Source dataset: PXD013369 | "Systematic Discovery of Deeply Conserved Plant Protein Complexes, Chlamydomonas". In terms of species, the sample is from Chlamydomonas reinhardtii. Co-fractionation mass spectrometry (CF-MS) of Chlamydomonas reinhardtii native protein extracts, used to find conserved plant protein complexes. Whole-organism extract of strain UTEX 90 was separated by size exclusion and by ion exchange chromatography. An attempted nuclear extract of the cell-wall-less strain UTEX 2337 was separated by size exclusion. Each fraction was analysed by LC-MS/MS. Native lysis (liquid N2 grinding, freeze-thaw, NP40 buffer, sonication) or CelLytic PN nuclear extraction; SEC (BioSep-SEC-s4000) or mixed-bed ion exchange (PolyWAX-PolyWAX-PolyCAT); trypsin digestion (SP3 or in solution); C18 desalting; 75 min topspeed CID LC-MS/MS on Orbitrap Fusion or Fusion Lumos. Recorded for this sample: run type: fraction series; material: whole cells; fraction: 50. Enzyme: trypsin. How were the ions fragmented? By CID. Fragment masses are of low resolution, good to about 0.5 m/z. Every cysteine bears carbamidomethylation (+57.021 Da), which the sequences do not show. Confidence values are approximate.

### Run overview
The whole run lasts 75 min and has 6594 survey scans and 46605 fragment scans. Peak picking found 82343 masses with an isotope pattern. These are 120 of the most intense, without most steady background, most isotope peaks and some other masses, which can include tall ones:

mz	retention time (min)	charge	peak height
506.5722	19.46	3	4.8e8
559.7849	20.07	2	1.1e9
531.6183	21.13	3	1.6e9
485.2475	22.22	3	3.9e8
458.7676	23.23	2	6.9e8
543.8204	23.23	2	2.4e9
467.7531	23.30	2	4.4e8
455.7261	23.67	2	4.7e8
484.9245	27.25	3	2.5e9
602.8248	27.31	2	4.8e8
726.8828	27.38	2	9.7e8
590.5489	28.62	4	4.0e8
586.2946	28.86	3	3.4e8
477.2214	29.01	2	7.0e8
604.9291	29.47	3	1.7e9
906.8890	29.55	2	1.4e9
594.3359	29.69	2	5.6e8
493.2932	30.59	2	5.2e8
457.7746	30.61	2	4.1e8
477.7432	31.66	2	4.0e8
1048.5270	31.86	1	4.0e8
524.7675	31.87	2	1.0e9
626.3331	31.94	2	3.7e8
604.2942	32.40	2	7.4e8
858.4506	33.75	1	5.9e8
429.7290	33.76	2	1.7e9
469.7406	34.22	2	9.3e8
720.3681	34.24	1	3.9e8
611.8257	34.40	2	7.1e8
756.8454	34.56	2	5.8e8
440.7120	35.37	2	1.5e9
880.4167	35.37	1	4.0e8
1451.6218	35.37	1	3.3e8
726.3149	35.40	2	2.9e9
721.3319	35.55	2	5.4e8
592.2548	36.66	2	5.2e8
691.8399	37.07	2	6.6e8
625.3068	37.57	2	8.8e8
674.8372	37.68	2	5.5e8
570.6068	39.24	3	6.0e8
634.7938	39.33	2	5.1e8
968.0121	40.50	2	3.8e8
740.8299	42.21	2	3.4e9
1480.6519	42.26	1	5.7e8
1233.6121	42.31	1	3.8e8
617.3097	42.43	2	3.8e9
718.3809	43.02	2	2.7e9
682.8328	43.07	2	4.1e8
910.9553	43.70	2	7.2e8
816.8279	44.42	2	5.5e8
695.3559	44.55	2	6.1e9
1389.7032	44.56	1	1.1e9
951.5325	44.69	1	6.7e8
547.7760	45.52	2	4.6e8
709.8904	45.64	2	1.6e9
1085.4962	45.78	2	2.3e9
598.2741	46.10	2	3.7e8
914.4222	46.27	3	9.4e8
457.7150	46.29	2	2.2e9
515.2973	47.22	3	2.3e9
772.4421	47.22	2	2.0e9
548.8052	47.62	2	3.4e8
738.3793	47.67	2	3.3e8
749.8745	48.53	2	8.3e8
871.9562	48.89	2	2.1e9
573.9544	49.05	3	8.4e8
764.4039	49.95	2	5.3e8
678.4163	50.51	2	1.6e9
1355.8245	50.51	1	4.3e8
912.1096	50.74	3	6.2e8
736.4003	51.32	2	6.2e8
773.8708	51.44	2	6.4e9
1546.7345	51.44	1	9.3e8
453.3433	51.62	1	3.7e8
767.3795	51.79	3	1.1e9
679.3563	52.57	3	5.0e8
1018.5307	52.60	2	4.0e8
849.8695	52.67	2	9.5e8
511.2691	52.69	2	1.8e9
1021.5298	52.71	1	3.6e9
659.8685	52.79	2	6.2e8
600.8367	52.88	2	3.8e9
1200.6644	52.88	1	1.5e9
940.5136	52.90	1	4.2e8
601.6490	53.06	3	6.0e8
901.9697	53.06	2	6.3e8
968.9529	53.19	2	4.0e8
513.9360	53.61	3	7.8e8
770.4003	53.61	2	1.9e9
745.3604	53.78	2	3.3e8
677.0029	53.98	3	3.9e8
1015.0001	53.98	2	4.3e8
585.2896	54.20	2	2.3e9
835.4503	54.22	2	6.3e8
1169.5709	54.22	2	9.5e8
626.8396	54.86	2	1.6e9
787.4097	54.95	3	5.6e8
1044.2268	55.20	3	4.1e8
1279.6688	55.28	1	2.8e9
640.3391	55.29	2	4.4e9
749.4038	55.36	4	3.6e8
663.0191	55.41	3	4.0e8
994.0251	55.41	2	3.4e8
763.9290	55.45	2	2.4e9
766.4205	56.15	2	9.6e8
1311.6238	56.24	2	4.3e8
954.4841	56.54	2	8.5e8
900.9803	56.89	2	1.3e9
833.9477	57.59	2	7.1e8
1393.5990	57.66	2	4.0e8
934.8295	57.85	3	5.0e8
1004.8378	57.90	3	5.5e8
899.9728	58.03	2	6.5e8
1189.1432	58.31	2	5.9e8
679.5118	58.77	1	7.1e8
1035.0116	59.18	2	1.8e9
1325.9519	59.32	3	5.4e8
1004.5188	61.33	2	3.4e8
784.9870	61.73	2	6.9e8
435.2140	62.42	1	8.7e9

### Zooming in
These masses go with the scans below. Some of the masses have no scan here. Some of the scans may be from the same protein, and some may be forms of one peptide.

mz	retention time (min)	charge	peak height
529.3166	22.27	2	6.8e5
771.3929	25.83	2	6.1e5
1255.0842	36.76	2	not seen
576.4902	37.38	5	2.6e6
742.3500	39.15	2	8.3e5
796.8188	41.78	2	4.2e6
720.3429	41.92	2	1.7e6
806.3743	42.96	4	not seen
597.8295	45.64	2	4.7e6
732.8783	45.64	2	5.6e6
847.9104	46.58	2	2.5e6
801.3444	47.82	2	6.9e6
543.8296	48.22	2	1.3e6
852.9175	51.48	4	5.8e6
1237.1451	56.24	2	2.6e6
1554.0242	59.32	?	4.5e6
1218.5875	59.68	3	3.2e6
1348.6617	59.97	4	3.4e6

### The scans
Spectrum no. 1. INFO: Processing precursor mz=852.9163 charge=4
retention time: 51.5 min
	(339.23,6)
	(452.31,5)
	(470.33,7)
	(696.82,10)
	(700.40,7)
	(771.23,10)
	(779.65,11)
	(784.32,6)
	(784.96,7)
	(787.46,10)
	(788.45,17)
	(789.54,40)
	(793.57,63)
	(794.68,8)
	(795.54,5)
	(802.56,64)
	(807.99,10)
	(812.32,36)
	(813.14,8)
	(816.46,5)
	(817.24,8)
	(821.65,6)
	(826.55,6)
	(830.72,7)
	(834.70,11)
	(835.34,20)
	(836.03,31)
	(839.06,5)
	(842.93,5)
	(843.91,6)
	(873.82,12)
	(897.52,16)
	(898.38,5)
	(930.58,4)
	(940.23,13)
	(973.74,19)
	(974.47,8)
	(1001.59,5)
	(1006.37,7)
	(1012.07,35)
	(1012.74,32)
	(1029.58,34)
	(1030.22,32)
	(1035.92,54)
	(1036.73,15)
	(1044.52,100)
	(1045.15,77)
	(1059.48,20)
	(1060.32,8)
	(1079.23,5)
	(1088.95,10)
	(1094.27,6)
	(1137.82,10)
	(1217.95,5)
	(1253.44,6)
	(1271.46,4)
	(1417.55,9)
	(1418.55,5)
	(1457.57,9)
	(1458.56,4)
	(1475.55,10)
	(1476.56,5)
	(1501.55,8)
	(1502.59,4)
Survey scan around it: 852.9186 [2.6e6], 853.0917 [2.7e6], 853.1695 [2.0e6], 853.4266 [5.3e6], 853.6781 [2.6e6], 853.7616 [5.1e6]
Ions assigned:
y21^2+	1217.95
y21^3+	812.32
y22^2+	1253.44
y22^3+	836.03
y23^3+	873.82
y24^3+	897.52
y25^3+	940.23
y27^3+	1012.07
y28^3+	1035.92
y29^3+	1059.48
b9	789.54
b8-18	700.40
b16^2+ or y7-17	779.65
b11 or y26^3+	973.74
Best candidate: SGSAADTQAIAGYVQHFIAQHQAEEGEHINVK with an M+2 precursor
Conf.: 0.75
From: Proteasome subunit beta (CHLRE_06g279000v5, A0A2K3DPH8), if the peptide is right

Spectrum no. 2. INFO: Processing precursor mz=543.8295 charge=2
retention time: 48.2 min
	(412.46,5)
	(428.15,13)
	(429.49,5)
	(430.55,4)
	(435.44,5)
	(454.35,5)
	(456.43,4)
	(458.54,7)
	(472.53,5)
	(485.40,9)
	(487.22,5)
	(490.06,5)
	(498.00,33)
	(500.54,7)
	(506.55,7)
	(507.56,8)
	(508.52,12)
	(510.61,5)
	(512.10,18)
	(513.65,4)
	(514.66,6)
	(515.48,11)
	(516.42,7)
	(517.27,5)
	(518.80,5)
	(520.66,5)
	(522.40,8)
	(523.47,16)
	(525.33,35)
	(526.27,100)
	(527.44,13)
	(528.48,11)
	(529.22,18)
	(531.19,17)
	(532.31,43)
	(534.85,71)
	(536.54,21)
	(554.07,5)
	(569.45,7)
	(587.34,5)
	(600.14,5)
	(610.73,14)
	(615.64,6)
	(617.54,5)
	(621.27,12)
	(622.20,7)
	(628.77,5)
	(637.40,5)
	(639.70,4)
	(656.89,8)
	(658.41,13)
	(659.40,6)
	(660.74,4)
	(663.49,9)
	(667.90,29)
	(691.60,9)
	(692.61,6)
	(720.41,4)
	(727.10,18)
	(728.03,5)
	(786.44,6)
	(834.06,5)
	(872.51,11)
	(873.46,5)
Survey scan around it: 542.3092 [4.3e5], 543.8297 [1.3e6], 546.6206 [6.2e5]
Ions assigned:
y5	587.34
y6	658.41
y8	872.51
parent-18^2+	534.85
y6 isotope	659.40
y8 isotope	873.46
Best candidate: ITTLAELVAR
Conf.: 0.90
From: Protease Do-like PDZ domain-containing protein (CHLRE_13g579901v5, A0A2K3D0A8)

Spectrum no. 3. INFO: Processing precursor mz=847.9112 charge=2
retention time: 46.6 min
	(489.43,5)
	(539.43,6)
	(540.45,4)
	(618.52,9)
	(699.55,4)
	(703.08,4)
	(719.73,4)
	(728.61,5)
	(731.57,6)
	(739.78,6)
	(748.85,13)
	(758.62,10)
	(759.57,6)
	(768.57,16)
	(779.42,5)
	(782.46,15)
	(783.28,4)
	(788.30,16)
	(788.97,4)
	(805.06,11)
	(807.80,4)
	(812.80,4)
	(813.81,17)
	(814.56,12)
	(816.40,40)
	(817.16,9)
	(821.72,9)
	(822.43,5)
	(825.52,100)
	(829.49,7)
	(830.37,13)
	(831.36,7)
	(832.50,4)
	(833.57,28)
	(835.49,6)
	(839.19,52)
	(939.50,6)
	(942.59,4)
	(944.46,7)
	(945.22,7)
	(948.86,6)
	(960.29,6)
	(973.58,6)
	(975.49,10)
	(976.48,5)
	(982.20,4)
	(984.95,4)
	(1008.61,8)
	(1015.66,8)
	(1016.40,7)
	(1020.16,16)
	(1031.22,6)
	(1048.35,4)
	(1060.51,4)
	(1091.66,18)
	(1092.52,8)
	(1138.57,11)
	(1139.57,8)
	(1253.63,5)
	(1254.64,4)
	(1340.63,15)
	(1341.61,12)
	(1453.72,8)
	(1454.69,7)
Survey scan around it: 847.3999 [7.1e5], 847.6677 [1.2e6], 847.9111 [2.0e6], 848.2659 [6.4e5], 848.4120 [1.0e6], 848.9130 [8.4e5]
Ions assigned:
y4	489.43
y6	731.57
y8	975.49
y9	1138.57
y10	1253.63
y11	1340.63
y12	1453.72
y7-17	829.49
b9-17	1060.51
y10-18^2+ or y5	618.52
parent-18^2+	839.19
y8 isotope	976.48
y9 isotope	1139.57
y10 isotope	1254.64
y11 isotope	1341.61
y12 isotope	1454.69
Best candidate: QLISDYEDIEEVNK
Conf.: 0.99
From: Trafficking protein particle complex subunit (CHLRE_03g145607v5, A8J304)

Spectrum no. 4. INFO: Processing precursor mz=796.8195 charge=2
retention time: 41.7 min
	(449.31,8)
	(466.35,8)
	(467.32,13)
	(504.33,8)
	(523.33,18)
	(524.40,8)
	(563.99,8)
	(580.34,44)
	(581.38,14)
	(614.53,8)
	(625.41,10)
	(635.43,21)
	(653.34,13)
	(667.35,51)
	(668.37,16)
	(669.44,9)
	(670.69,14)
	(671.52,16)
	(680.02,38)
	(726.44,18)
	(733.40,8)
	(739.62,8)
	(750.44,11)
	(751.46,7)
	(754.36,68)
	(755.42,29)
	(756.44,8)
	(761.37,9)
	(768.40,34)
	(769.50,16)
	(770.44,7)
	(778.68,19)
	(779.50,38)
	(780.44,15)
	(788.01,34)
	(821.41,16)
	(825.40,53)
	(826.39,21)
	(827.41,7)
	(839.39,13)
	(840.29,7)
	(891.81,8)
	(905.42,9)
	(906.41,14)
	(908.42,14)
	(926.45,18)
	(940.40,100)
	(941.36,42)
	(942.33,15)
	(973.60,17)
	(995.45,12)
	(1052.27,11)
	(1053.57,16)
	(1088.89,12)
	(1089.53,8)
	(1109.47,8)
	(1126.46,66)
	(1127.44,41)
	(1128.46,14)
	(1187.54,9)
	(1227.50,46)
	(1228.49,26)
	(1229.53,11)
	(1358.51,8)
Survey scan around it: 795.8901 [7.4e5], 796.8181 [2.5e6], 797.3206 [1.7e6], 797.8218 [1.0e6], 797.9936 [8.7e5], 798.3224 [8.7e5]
Ions assigned:
y3	466.35
y4	523.33
y5	580.34
y6	667.35
y7	754.36
y8	825.40
y9	940.40
y10	1126.46
y10^2+	563.99
y11	1227.50
y11^2+	614.53
y12	1358.51
y12^2+	680.02
b4	467.32
b5	653.34
b6	768.40
b7	839.39
b8	926.45
b6-18	750.44
b7-18	821.41
b8-18	908.42
b9-18	995.45
a5	625.41
b11-18 or y10-17	1109.47
parent-18^2+	788.01
y4 isotope	524.40
y5 isotope	581.38
y6 isotope	668.37
y7 isotope	755.42
b6 isotope	769.50
y8 isotope	826.39
b7 isotope	840.29
y9 isotope	941.36
y11 isotope	1228.49
Best candidate: YAMTWDASSGGCMR
Conf.: 0.99
From: Proteasome subunit beta (CHLRE_06g279000v5, A0A2K3DPH8)

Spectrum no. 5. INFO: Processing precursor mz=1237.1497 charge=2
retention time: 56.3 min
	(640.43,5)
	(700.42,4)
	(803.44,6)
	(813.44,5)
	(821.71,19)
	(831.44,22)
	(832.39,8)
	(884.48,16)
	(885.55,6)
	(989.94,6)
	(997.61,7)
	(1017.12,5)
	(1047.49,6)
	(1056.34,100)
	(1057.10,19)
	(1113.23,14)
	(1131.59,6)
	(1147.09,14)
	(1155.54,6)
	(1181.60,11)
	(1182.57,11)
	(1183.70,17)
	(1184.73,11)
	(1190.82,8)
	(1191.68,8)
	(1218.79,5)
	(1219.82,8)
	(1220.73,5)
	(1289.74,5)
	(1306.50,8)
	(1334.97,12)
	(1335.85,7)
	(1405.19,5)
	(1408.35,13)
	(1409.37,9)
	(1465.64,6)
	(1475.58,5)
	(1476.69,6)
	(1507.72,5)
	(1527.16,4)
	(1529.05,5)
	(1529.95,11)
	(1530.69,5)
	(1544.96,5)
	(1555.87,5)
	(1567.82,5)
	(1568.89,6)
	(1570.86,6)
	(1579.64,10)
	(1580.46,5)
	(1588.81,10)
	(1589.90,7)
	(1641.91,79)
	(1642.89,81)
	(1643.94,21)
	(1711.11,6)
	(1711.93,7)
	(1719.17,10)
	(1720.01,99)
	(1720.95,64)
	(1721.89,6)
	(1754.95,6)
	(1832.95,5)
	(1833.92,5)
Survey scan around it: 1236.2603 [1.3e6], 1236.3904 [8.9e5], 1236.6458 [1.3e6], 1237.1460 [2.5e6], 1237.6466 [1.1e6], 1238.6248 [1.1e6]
Ions assigned:
y6	640.43
y8	884.48
y9	997.61
y11	1183.70
y14	1544.96
y15	1641.91
y15^2+	821.71
y16	1754.95
y20^2+	1056.34
b8	831.44
b12	1289.74
b14	1475.58
b15	1588.81
b17	1832.95
b7-18	700.42
b8-18	813.44
b15-18	1570.86
a8	803.44
b8 isotope	832.39
y8 isotope	885.55
y11 isotope	1184.73
b14 isotope	1476.69
b15 isotope	1589.90
y15 isotope	1642.89
b17 isotope	1833.92
Best candidate: TFIPGSDIPPTYGELPFPTAPVR with an M+1 precursor
Conf.: 0.90
From: Proteasome subunit beta (CHLRE_06g279000v5, A0A2K3DPH8)

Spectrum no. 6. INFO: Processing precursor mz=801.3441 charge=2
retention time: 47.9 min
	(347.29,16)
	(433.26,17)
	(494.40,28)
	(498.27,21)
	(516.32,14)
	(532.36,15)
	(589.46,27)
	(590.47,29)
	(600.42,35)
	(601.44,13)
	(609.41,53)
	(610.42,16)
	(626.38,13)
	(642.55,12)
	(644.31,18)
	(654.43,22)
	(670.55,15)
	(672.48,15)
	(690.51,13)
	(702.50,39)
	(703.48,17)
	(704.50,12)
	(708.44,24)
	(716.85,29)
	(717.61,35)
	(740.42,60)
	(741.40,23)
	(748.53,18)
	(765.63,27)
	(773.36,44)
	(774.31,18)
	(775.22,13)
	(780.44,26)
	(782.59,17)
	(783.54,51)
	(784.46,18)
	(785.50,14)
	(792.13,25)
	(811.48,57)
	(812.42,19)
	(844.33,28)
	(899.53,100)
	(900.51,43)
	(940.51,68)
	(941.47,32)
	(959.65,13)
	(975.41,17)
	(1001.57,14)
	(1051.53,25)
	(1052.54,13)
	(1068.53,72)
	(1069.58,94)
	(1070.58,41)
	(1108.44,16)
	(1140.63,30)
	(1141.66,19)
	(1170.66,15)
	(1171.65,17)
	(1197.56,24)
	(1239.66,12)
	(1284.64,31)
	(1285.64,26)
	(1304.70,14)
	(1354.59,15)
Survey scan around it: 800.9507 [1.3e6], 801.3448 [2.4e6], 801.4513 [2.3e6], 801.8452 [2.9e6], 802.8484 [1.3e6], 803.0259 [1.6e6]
Ions assigned:
y3	347.29
y4	494.40
y5	609.41
y6	740.42
y7	811.48
y8	940.51
y9	1068.53
y10	1197.56
y11	1284.64
y12^2+	708.44
b10	1108.44
b12	1354.59
y9-17	1051.53
b5-18	516.32
b6-18	644.31
b7-18	773.36
b8-18	844.33
b9-18	975.41
y5 isotope	610.42
y6 isotope	741.40
y7 isotope	812.42
y8 isotope	941.47
y9-17 isotope	1052.54
y11 isotope	1285.64
Best candidate: EGMSEQEAMDFVTK
Conf.: 0.99
From: Proteasome subunit beta (CHLRE_06g279000v5, A0A2K3DPH8)

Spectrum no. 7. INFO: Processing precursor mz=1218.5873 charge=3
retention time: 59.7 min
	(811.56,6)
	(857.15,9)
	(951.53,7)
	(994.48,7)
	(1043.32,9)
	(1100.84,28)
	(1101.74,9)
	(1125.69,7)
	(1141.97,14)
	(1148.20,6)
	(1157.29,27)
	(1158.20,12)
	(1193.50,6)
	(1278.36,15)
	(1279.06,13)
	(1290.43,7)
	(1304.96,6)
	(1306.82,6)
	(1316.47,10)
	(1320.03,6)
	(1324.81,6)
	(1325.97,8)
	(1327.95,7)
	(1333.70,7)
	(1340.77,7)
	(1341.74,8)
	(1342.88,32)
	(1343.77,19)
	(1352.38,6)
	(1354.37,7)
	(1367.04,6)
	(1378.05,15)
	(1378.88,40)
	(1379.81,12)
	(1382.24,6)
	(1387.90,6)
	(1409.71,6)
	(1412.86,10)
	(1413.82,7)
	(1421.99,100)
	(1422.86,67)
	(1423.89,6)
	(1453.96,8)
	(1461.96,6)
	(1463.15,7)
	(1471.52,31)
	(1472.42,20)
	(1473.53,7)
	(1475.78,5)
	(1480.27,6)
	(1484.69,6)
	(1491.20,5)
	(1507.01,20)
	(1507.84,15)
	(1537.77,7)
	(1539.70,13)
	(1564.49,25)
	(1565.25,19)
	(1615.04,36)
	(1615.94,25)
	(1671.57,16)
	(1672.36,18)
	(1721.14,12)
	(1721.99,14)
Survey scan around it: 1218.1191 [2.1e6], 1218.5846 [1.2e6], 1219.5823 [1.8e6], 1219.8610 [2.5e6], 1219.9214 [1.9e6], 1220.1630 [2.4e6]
Ions assigned:
y10	1193.50
y11	1306.82
y14^2+	857.15
y18^2+	1100.84
y19^2+	1157.29
y22^2+	1342.88
y23^2+	1378.05
y24^2+	1421.99
y25^2+	1471.52
y26^2+	1507.01
y27^2+	1564.49
y28^2+	1615.04
y29^2+	1671.57
y30^2+	1721.14
b8	811.56
b13	1340.77
b14	1453.96
y24-18^2+	1412.86
y17^2+ or y27^3+	1043.32
y21^2+ or b23-18^2+	1278.36
Best candidate: IVVLTDAVSAEEIIDDQEYQDILEDMKDEASR with an M+1 precursor
Conf.: 0.70
Lower-ranked matches: IVVLTDAVSAEEIIDDQEYQ[+0.9840]DILEDMKDEASR [0.15]; IVVLTDAVSAEEIIDDQ[+0.9840]EYQDILEDMKDEASR [0.15]
Either deamidation, or the instrument picked a heavier isotope.
From: Splicing factor U2af large subunit (CHLRE_09g391949v5, A0A2K3DE86)

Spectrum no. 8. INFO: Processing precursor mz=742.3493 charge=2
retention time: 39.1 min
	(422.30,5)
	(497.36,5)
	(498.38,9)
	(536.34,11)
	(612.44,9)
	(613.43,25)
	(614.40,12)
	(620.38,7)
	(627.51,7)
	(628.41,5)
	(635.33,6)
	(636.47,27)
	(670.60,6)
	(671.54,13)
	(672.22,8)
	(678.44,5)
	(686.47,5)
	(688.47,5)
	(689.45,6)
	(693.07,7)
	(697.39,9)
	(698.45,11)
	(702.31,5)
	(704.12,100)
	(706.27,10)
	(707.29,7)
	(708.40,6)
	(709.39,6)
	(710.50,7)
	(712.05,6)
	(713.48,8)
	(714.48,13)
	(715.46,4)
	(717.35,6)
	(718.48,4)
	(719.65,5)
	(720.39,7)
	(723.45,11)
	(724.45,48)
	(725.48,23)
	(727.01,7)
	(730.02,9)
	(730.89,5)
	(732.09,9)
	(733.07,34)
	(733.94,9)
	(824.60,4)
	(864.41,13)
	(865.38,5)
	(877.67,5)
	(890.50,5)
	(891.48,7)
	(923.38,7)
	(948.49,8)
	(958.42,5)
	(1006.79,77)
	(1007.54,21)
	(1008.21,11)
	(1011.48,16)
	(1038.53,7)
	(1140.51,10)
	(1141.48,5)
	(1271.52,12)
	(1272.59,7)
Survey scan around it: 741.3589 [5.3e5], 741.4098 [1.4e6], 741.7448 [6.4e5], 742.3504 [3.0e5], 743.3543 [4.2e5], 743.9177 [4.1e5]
Ions assigned:
y4	422.30
y5	536.34
y6	635.33
y8	864.41
y9	1011.48
y10	1140.51
y11	1271.52
y11^2+	636.47
b5	620.38
b8	948.49
b6-17	717.35
parent-18^2+	733.07
y8 isotope	865.38
y10 isotope	1141.48
y11 isotope	1272.59
Best candidate: VIMEFNDVNGAM[+15.9949]K
Conf.: 0.99
From: Splicing factor U2af large subunit (CHLRE_09g391949v5, A0A2K3DE86)

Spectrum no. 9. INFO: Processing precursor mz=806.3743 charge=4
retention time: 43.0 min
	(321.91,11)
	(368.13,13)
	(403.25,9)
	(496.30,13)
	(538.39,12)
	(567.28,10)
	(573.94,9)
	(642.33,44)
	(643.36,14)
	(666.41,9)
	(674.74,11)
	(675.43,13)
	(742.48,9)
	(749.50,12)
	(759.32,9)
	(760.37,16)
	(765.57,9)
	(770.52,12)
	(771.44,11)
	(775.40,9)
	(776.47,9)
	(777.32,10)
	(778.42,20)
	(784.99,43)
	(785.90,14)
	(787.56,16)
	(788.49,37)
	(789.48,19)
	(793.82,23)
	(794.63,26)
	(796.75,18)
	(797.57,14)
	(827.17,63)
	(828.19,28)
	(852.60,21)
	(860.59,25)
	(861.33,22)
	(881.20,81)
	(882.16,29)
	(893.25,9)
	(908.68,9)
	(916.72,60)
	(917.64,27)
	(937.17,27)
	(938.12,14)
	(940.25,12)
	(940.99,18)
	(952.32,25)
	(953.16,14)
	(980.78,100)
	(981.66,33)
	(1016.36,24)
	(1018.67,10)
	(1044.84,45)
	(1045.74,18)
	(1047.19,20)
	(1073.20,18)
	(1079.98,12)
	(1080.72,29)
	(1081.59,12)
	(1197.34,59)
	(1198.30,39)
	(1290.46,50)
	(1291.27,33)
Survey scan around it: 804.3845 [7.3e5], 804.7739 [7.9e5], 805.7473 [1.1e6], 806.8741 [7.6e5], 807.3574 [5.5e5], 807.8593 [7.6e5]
Ions assigned:
y5	403.25
y8	642.33
y8^2+	321.91
y15^2+	778.42
y16^2+	827.17
y17^2+	908.68
y18^2+	937.17
y19^2+	1018.67
y20^2+	1047.19
b11^2+	674.74
b13^2+	784.99
b19^3+	765.57
b20^2+	1197.34
b21^2+	1290.46
b21^3+	860.59
b23^3+	916.72
b24^3+	940.25
b28^3+ or b17-18^2+	1016.36
y8 isotope	643.36
Best candidate: NNYRPEPEQGYGYPPMRDEVWPAAGGGGR with an M+2 precursor
Conf.: 0.85
From: Splicing factor U2af large subunit (CHLRE_09g391949v5, A0A2K3DE86)

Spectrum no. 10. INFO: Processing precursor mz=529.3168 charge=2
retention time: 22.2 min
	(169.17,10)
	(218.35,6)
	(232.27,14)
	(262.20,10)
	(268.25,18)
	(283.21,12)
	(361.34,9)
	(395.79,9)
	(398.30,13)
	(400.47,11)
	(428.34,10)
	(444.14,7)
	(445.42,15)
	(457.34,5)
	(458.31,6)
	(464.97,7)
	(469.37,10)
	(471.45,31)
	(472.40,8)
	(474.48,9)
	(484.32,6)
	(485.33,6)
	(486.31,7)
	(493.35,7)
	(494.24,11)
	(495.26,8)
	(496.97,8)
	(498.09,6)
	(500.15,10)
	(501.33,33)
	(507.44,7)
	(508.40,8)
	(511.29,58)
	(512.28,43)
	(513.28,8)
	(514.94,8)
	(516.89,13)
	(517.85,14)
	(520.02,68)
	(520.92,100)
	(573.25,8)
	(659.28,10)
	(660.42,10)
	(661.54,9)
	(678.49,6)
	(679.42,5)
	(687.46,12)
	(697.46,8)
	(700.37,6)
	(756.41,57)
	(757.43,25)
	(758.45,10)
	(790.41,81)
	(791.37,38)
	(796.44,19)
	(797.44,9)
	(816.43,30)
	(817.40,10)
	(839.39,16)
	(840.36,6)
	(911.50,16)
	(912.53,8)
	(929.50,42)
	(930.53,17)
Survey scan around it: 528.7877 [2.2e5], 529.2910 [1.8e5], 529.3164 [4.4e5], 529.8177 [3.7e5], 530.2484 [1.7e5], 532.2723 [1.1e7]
Ions assigned:
y2	262.20
y5	573.25
y6	687.46
y7	816.43
y8	929.50
b6	697.46
b7	796.44
b8	911.50
parent-18^2+	520.02
b7 isotope	797.44
y7 isotope	817.40
y8 isotope	930.53
Best candidate: KLENVLVDK
Conf.: 0.99
From: Peptidyl-prolyl cis-trans isomerase (CHLRE_12g533800v5, A8IVQ7)

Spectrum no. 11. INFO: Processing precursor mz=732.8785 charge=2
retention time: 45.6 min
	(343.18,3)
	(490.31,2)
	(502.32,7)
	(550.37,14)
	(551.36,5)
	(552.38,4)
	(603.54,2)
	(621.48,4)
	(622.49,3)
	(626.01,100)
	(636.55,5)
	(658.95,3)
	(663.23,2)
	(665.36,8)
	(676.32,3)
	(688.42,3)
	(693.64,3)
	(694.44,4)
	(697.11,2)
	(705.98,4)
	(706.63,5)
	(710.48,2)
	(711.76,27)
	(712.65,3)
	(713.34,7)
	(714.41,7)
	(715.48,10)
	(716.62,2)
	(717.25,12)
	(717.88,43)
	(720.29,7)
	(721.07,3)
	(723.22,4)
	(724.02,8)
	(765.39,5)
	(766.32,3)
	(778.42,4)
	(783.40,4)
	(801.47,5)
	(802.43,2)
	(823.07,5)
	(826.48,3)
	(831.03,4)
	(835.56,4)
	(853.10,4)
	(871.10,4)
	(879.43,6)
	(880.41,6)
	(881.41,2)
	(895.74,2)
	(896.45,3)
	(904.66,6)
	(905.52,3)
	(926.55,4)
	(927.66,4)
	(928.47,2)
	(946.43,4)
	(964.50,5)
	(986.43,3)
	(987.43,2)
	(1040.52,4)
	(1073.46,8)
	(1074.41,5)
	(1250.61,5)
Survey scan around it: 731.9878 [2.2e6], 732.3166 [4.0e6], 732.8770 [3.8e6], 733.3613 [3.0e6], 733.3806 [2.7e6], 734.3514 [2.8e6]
Ions assigned:
y6	765.39
y8	1040.52
y10	1250.61
y10^2+	626.01
b8-17	896.45
y6 isotope	766.32
Best candidate: ITPLCDNVYTLR
Conf.: 0.99
From: Proteasome subunit beta (CHLRE_06g279000v5, A0A2K3DPH8)

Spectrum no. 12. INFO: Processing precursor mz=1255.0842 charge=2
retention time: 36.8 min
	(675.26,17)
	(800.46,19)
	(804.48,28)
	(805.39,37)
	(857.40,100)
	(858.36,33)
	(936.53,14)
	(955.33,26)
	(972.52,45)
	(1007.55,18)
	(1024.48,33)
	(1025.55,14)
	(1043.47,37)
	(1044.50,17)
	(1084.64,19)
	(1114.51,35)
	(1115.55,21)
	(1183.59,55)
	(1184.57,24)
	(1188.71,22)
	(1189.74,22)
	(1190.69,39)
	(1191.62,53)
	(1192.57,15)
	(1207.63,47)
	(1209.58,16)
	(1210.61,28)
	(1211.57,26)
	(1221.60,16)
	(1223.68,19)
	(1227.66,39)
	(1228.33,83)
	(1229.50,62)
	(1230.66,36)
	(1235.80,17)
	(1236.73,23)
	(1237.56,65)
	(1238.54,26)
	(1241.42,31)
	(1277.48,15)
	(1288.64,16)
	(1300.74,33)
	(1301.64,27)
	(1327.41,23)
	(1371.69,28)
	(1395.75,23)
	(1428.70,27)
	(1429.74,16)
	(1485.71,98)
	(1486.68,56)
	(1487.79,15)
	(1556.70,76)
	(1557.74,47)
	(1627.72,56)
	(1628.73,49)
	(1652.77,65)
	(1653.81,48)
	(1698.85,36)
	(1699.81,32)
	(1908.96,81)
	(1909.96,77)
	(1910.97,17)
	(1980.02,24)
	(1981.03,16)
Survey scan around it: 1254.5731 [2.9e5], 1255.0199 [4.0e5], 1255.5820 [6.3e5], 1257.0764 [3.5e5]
Ions assigned:
y10	800.46
y11	857.40
y12	972.52
y13	1043.47
y14	1114.51
y15	1229.50
y16	1300.74
y17	1371.69
y18	1428.70
y19	1485.71
y20	1556.70
y21	1627.72
y22	1698.85
y24	1908.96
y25	1980.02
b11	1024.48
b14	1209.58
b16	1395.75
b19	1652.77
b10-17	936.53
b11-17	1007.55
b14-18	1191.62
y12-17 or y24^2+	955.33
y11 isotope	858.36
b11 isotope	1025.55
y13 isotope	1044.50
y14 isotope	1115.55
y15 isotope	1230.66
y16 isotope	1301.64
y18 isotope	1429.74
y19 isotope	1486.68
y20 isotope	1557.74
y21 isotope	1628.73
b19 isotope	1653.81
y22 isotope	1699.81
y24 isotope	1909.96
y25 isotope	1981.03
Best candidate: NQTADAPLAAAGGAADAADGPGGGGAADAK
Conf.: 0.99
From: Protease Do-like PDZ domain-containing protein (CHLRE_13g579901v5, A0A2K3D0A8)

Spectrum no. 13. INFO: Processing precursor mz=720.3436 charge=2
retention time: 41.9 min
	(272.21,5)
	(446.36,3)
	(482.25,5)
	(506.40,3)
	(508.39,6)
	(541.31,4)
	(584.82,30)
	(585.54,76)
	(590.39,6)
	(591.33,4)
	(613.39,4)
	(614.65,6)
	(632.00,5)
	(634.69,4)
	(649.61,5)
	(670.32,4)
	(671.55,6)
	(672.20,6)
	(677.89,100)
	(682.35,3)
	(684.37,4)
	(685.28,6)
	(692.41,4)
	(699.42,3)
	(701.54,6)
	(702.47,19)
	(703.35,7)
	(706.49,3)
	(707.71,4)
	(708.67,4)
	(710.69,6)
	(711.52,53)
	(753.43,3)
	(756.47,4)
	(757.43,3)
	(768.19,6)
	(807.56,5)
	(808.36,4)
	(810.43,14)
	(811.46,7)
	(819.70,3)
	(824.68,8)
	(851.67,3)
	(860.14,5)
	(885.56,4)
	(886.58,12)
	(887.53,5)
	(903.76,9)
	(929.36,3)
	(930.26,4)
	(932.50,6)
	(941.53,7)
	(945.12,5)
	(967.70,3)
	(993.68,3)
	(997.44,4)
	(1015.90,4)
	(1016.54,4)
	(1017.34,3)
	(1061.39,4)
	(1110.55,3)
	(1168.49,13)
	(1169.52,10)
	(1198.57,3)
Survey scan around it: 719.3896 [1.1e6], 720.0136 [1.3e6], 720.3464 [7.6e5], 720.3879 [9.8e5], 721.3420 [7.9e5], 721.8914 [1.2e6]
Ions assigned:
y5	590.39
y6	753.43
y7	810.43
y8	941.53
y10	1198.57
b4-17	482.25
b5-17	613.39
b6-17	670.32
parent-18^2+	711.52
y7 isotope	811.46
Best candidate: QLEQMGYNMGIR
Conf.: 0.65
From: Trafficking protein particle complex subunit (CHLRE_03g145607v5, A8J304), if the peptide is right

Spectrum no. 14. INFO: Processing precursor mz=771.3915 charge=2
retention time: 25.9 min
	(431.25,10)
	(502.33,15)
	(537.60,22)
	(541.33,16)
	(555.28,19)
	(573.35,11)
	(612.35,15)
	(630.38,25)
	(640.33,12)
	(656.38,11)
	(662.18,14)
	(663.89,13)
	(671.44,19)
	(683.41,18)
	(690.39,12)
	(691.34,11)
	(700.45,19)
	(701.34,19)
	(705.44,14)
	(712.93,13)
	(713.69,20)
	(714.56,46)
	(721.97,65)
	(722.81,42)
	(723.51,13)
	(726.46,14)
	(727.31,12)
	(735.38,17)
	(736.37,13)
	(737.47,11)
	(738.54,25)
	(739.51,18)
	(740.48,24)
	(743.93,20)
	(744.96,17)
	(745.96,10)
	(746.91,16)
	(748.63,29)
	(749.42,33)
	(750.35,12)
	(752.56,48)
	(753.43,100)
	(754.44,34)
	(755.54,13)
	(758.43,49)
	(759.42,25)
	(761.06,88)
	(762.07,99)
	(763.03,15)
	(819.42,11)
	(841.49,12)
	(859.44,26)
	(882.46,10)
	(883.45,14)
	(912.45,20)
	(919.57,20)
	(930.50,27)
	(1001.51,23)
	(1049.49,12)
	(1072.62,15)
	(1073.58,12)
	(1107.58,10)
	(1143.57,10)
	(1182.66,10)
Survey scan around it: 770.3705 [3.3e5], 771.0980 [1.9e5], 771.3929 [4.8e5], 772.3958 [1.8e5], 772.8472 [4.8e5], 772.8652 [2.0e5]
Ions assigned:
y5	431.25
y6	502.33
y7	573.35
y8	630.38
y9	701.34
y10	758.43
y11	859.44
y12	930.50
y13	1001.51
y14	1072.62
y15	1143.57
y19^2+	700.45
b8	541.33
b9	612.35
b13	912.45
b17	1182.66
y7-18	555.28
b10 or y9-18	683.41
b12 or y11-18	841.49
parent-18^2+	762.07
y10 isotope	759.42
y14 isotope	1073.58
Best candidate: AAGGAAAAAATGAGAAAAGGR
Conf.: 0.99
From: NAD(+) kinase (CHLRE_10g431650v5, A0A2K3D9W9)

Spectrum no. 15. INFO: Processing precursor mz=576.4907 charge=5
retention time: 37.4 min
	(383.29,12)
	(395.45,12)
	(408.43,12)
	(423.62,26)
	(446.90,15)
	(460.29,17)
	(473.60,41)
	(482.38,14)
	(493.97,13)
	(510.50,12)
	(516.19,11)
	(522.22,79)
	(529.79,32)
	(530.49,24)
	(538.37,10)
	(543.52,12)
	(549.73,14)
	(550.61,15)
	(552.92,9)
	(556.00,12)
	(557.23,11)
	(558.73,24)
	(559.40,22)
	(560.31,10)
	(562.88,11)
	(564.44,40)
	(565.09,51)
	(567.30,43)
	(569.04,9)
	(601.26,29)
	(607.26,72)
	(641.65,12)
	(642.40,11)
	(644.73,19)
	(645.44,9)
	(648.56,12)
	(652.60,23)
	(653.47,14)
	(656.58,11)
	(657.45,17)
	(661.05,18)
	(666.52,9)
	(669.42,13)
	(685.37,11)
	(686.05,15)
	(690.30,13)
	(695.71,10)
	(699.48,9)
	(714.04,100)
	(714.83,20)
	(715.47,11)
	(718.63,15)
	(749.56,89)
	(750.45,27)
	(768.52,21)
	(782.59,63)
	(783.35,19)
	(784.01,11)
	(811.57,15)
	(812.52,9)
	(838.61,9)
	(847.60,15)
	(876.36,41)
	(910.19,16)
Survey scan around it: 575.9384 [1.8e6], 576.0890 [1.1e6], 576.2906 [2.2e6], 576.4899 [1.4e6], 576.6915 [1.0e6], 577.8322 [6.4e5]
Ions assigned:
y13^2+	782.59
y13^3+	522.22
y16^2+	910.19
b9^2+	473.60
b10^2+	529.79
b13^2+	657.45
y4 or b4	482.38
y16^3+ or b12^2+	607.26
Best candidate: HVMNLGHGVLPGTPEDHVGHYFHVAR with an M+2 precursor
Conf.: 0.99
From: Uroporphyrinogen decarboxylase (CHLRE_11g467700v5, A8JC21)

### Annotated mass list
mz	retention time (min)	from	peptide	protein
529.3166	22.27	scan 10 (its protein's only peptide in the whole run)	KLENVLVDK	Peptidyl-prolyl cis-trans isomerase (A8IVQ7) (rests on one peptide)
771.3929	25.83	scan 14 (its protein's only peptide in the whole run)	AAGGAAAAAATGAGAAAAGGR	NAD(+) kinase (A0A2K3D9W9) (rests on one peptide)
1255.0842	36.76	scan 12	NQTADAPLAAAGGAADAADGPGGGGAADAK	Protease Do-like PDZ domain-containing protein (A0A2K3D0A8)
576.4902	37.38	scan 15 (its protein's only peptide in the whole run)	HVMNLGHGVLPGTPEDHVGHYFHVAR with an M+2 precursor	Uroporphyrinogen decarboxylase (A8JC21) (rests on one peptide)
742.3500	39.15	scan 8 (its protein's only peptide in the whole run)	VIMEFNDVNGAM[+15.9949]K	Splicing factor U2af large subunit (A0A2K3DE86) (rests on one peptide)
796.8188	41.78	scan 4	YAMTWDASSGGCMR	Proteasome subunit beta (A0A2K3DPH8)
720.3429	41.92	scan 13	QLEQMGYNMGIR (uncertain)	Trafficking protein particle complex subunit (A8J304), if the peptide is right
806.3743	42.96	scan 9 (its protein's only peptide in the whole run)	NNYRPEPEQGYGYPPMRDEVWPAAGGGGR with an M+2 precursor	Splicing factor U2af large subunit (A0A2K3DE86) (rests on one peptide)
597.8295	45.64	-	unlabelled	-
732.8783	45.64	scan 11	ITPLCDNVYTLR	Proteasome subunit beta (A0A2K3DPH8)
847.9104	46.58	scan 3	QLISDYEDIEEVNK	Trafficking protein particle complex subunit (A8J304)
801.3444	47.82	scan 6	EGMSEQEAMDFVTK	Proteasome subunit beta (A0A2K3DPH8)
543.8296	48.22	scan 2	ITTLAELVAR	Protease Do-like PDZ domain-containing protein (A0A2K3D0A8)
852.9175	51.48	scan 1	SGSAADTQAIAGYVQHFIAQHQAEEGEHINVK with an M+2 precursor (uncertain)	Proteasome subunit beta (A0A2K3DPH8), if the peptide is right
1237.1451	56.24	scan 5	TFIPGSDIPPTYGELPFPTAPVR with an M+1 precursor	Proteasome subunit beta (A0A2K3DPH8)
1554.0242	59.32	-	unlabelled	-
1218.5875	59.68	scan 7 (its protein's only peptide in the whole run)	IVVLTDAVSAEEIIDDQEYQDILEDMKDEASR with an M+1 precursor (uncertain)	Splicing factor U2af large subunit (A0A2K3DE86) (rests on one peptide)
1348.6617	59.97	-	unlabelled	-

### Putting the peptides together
- Scans 2 and 12: 2 peptides of Protease Do-like PDZ domain-containing protein (CHLRE_13g579901v5, A0A2K3D0A8). These scans cover residues 48-77 and 551-560 of its 680 residues.
- Scans 4, 5, 6 and 11: 4 peptides of Proteasome subunit beta (CHLRE_06g279000v5, A0A2K3DPH8). These scans cover residues 59-70, 170-183, 187-200 and 212-234 of its 235 residues. Scan 1 may belong here too.
- Scans 7, 8 and 9: 3 peptides of Splicing factor U2af large subunit (CHLRE_09g391949v5, A0A2K3DE86). These scans cover residues 26-54, 436-467 and 492-504 of its 539 residues.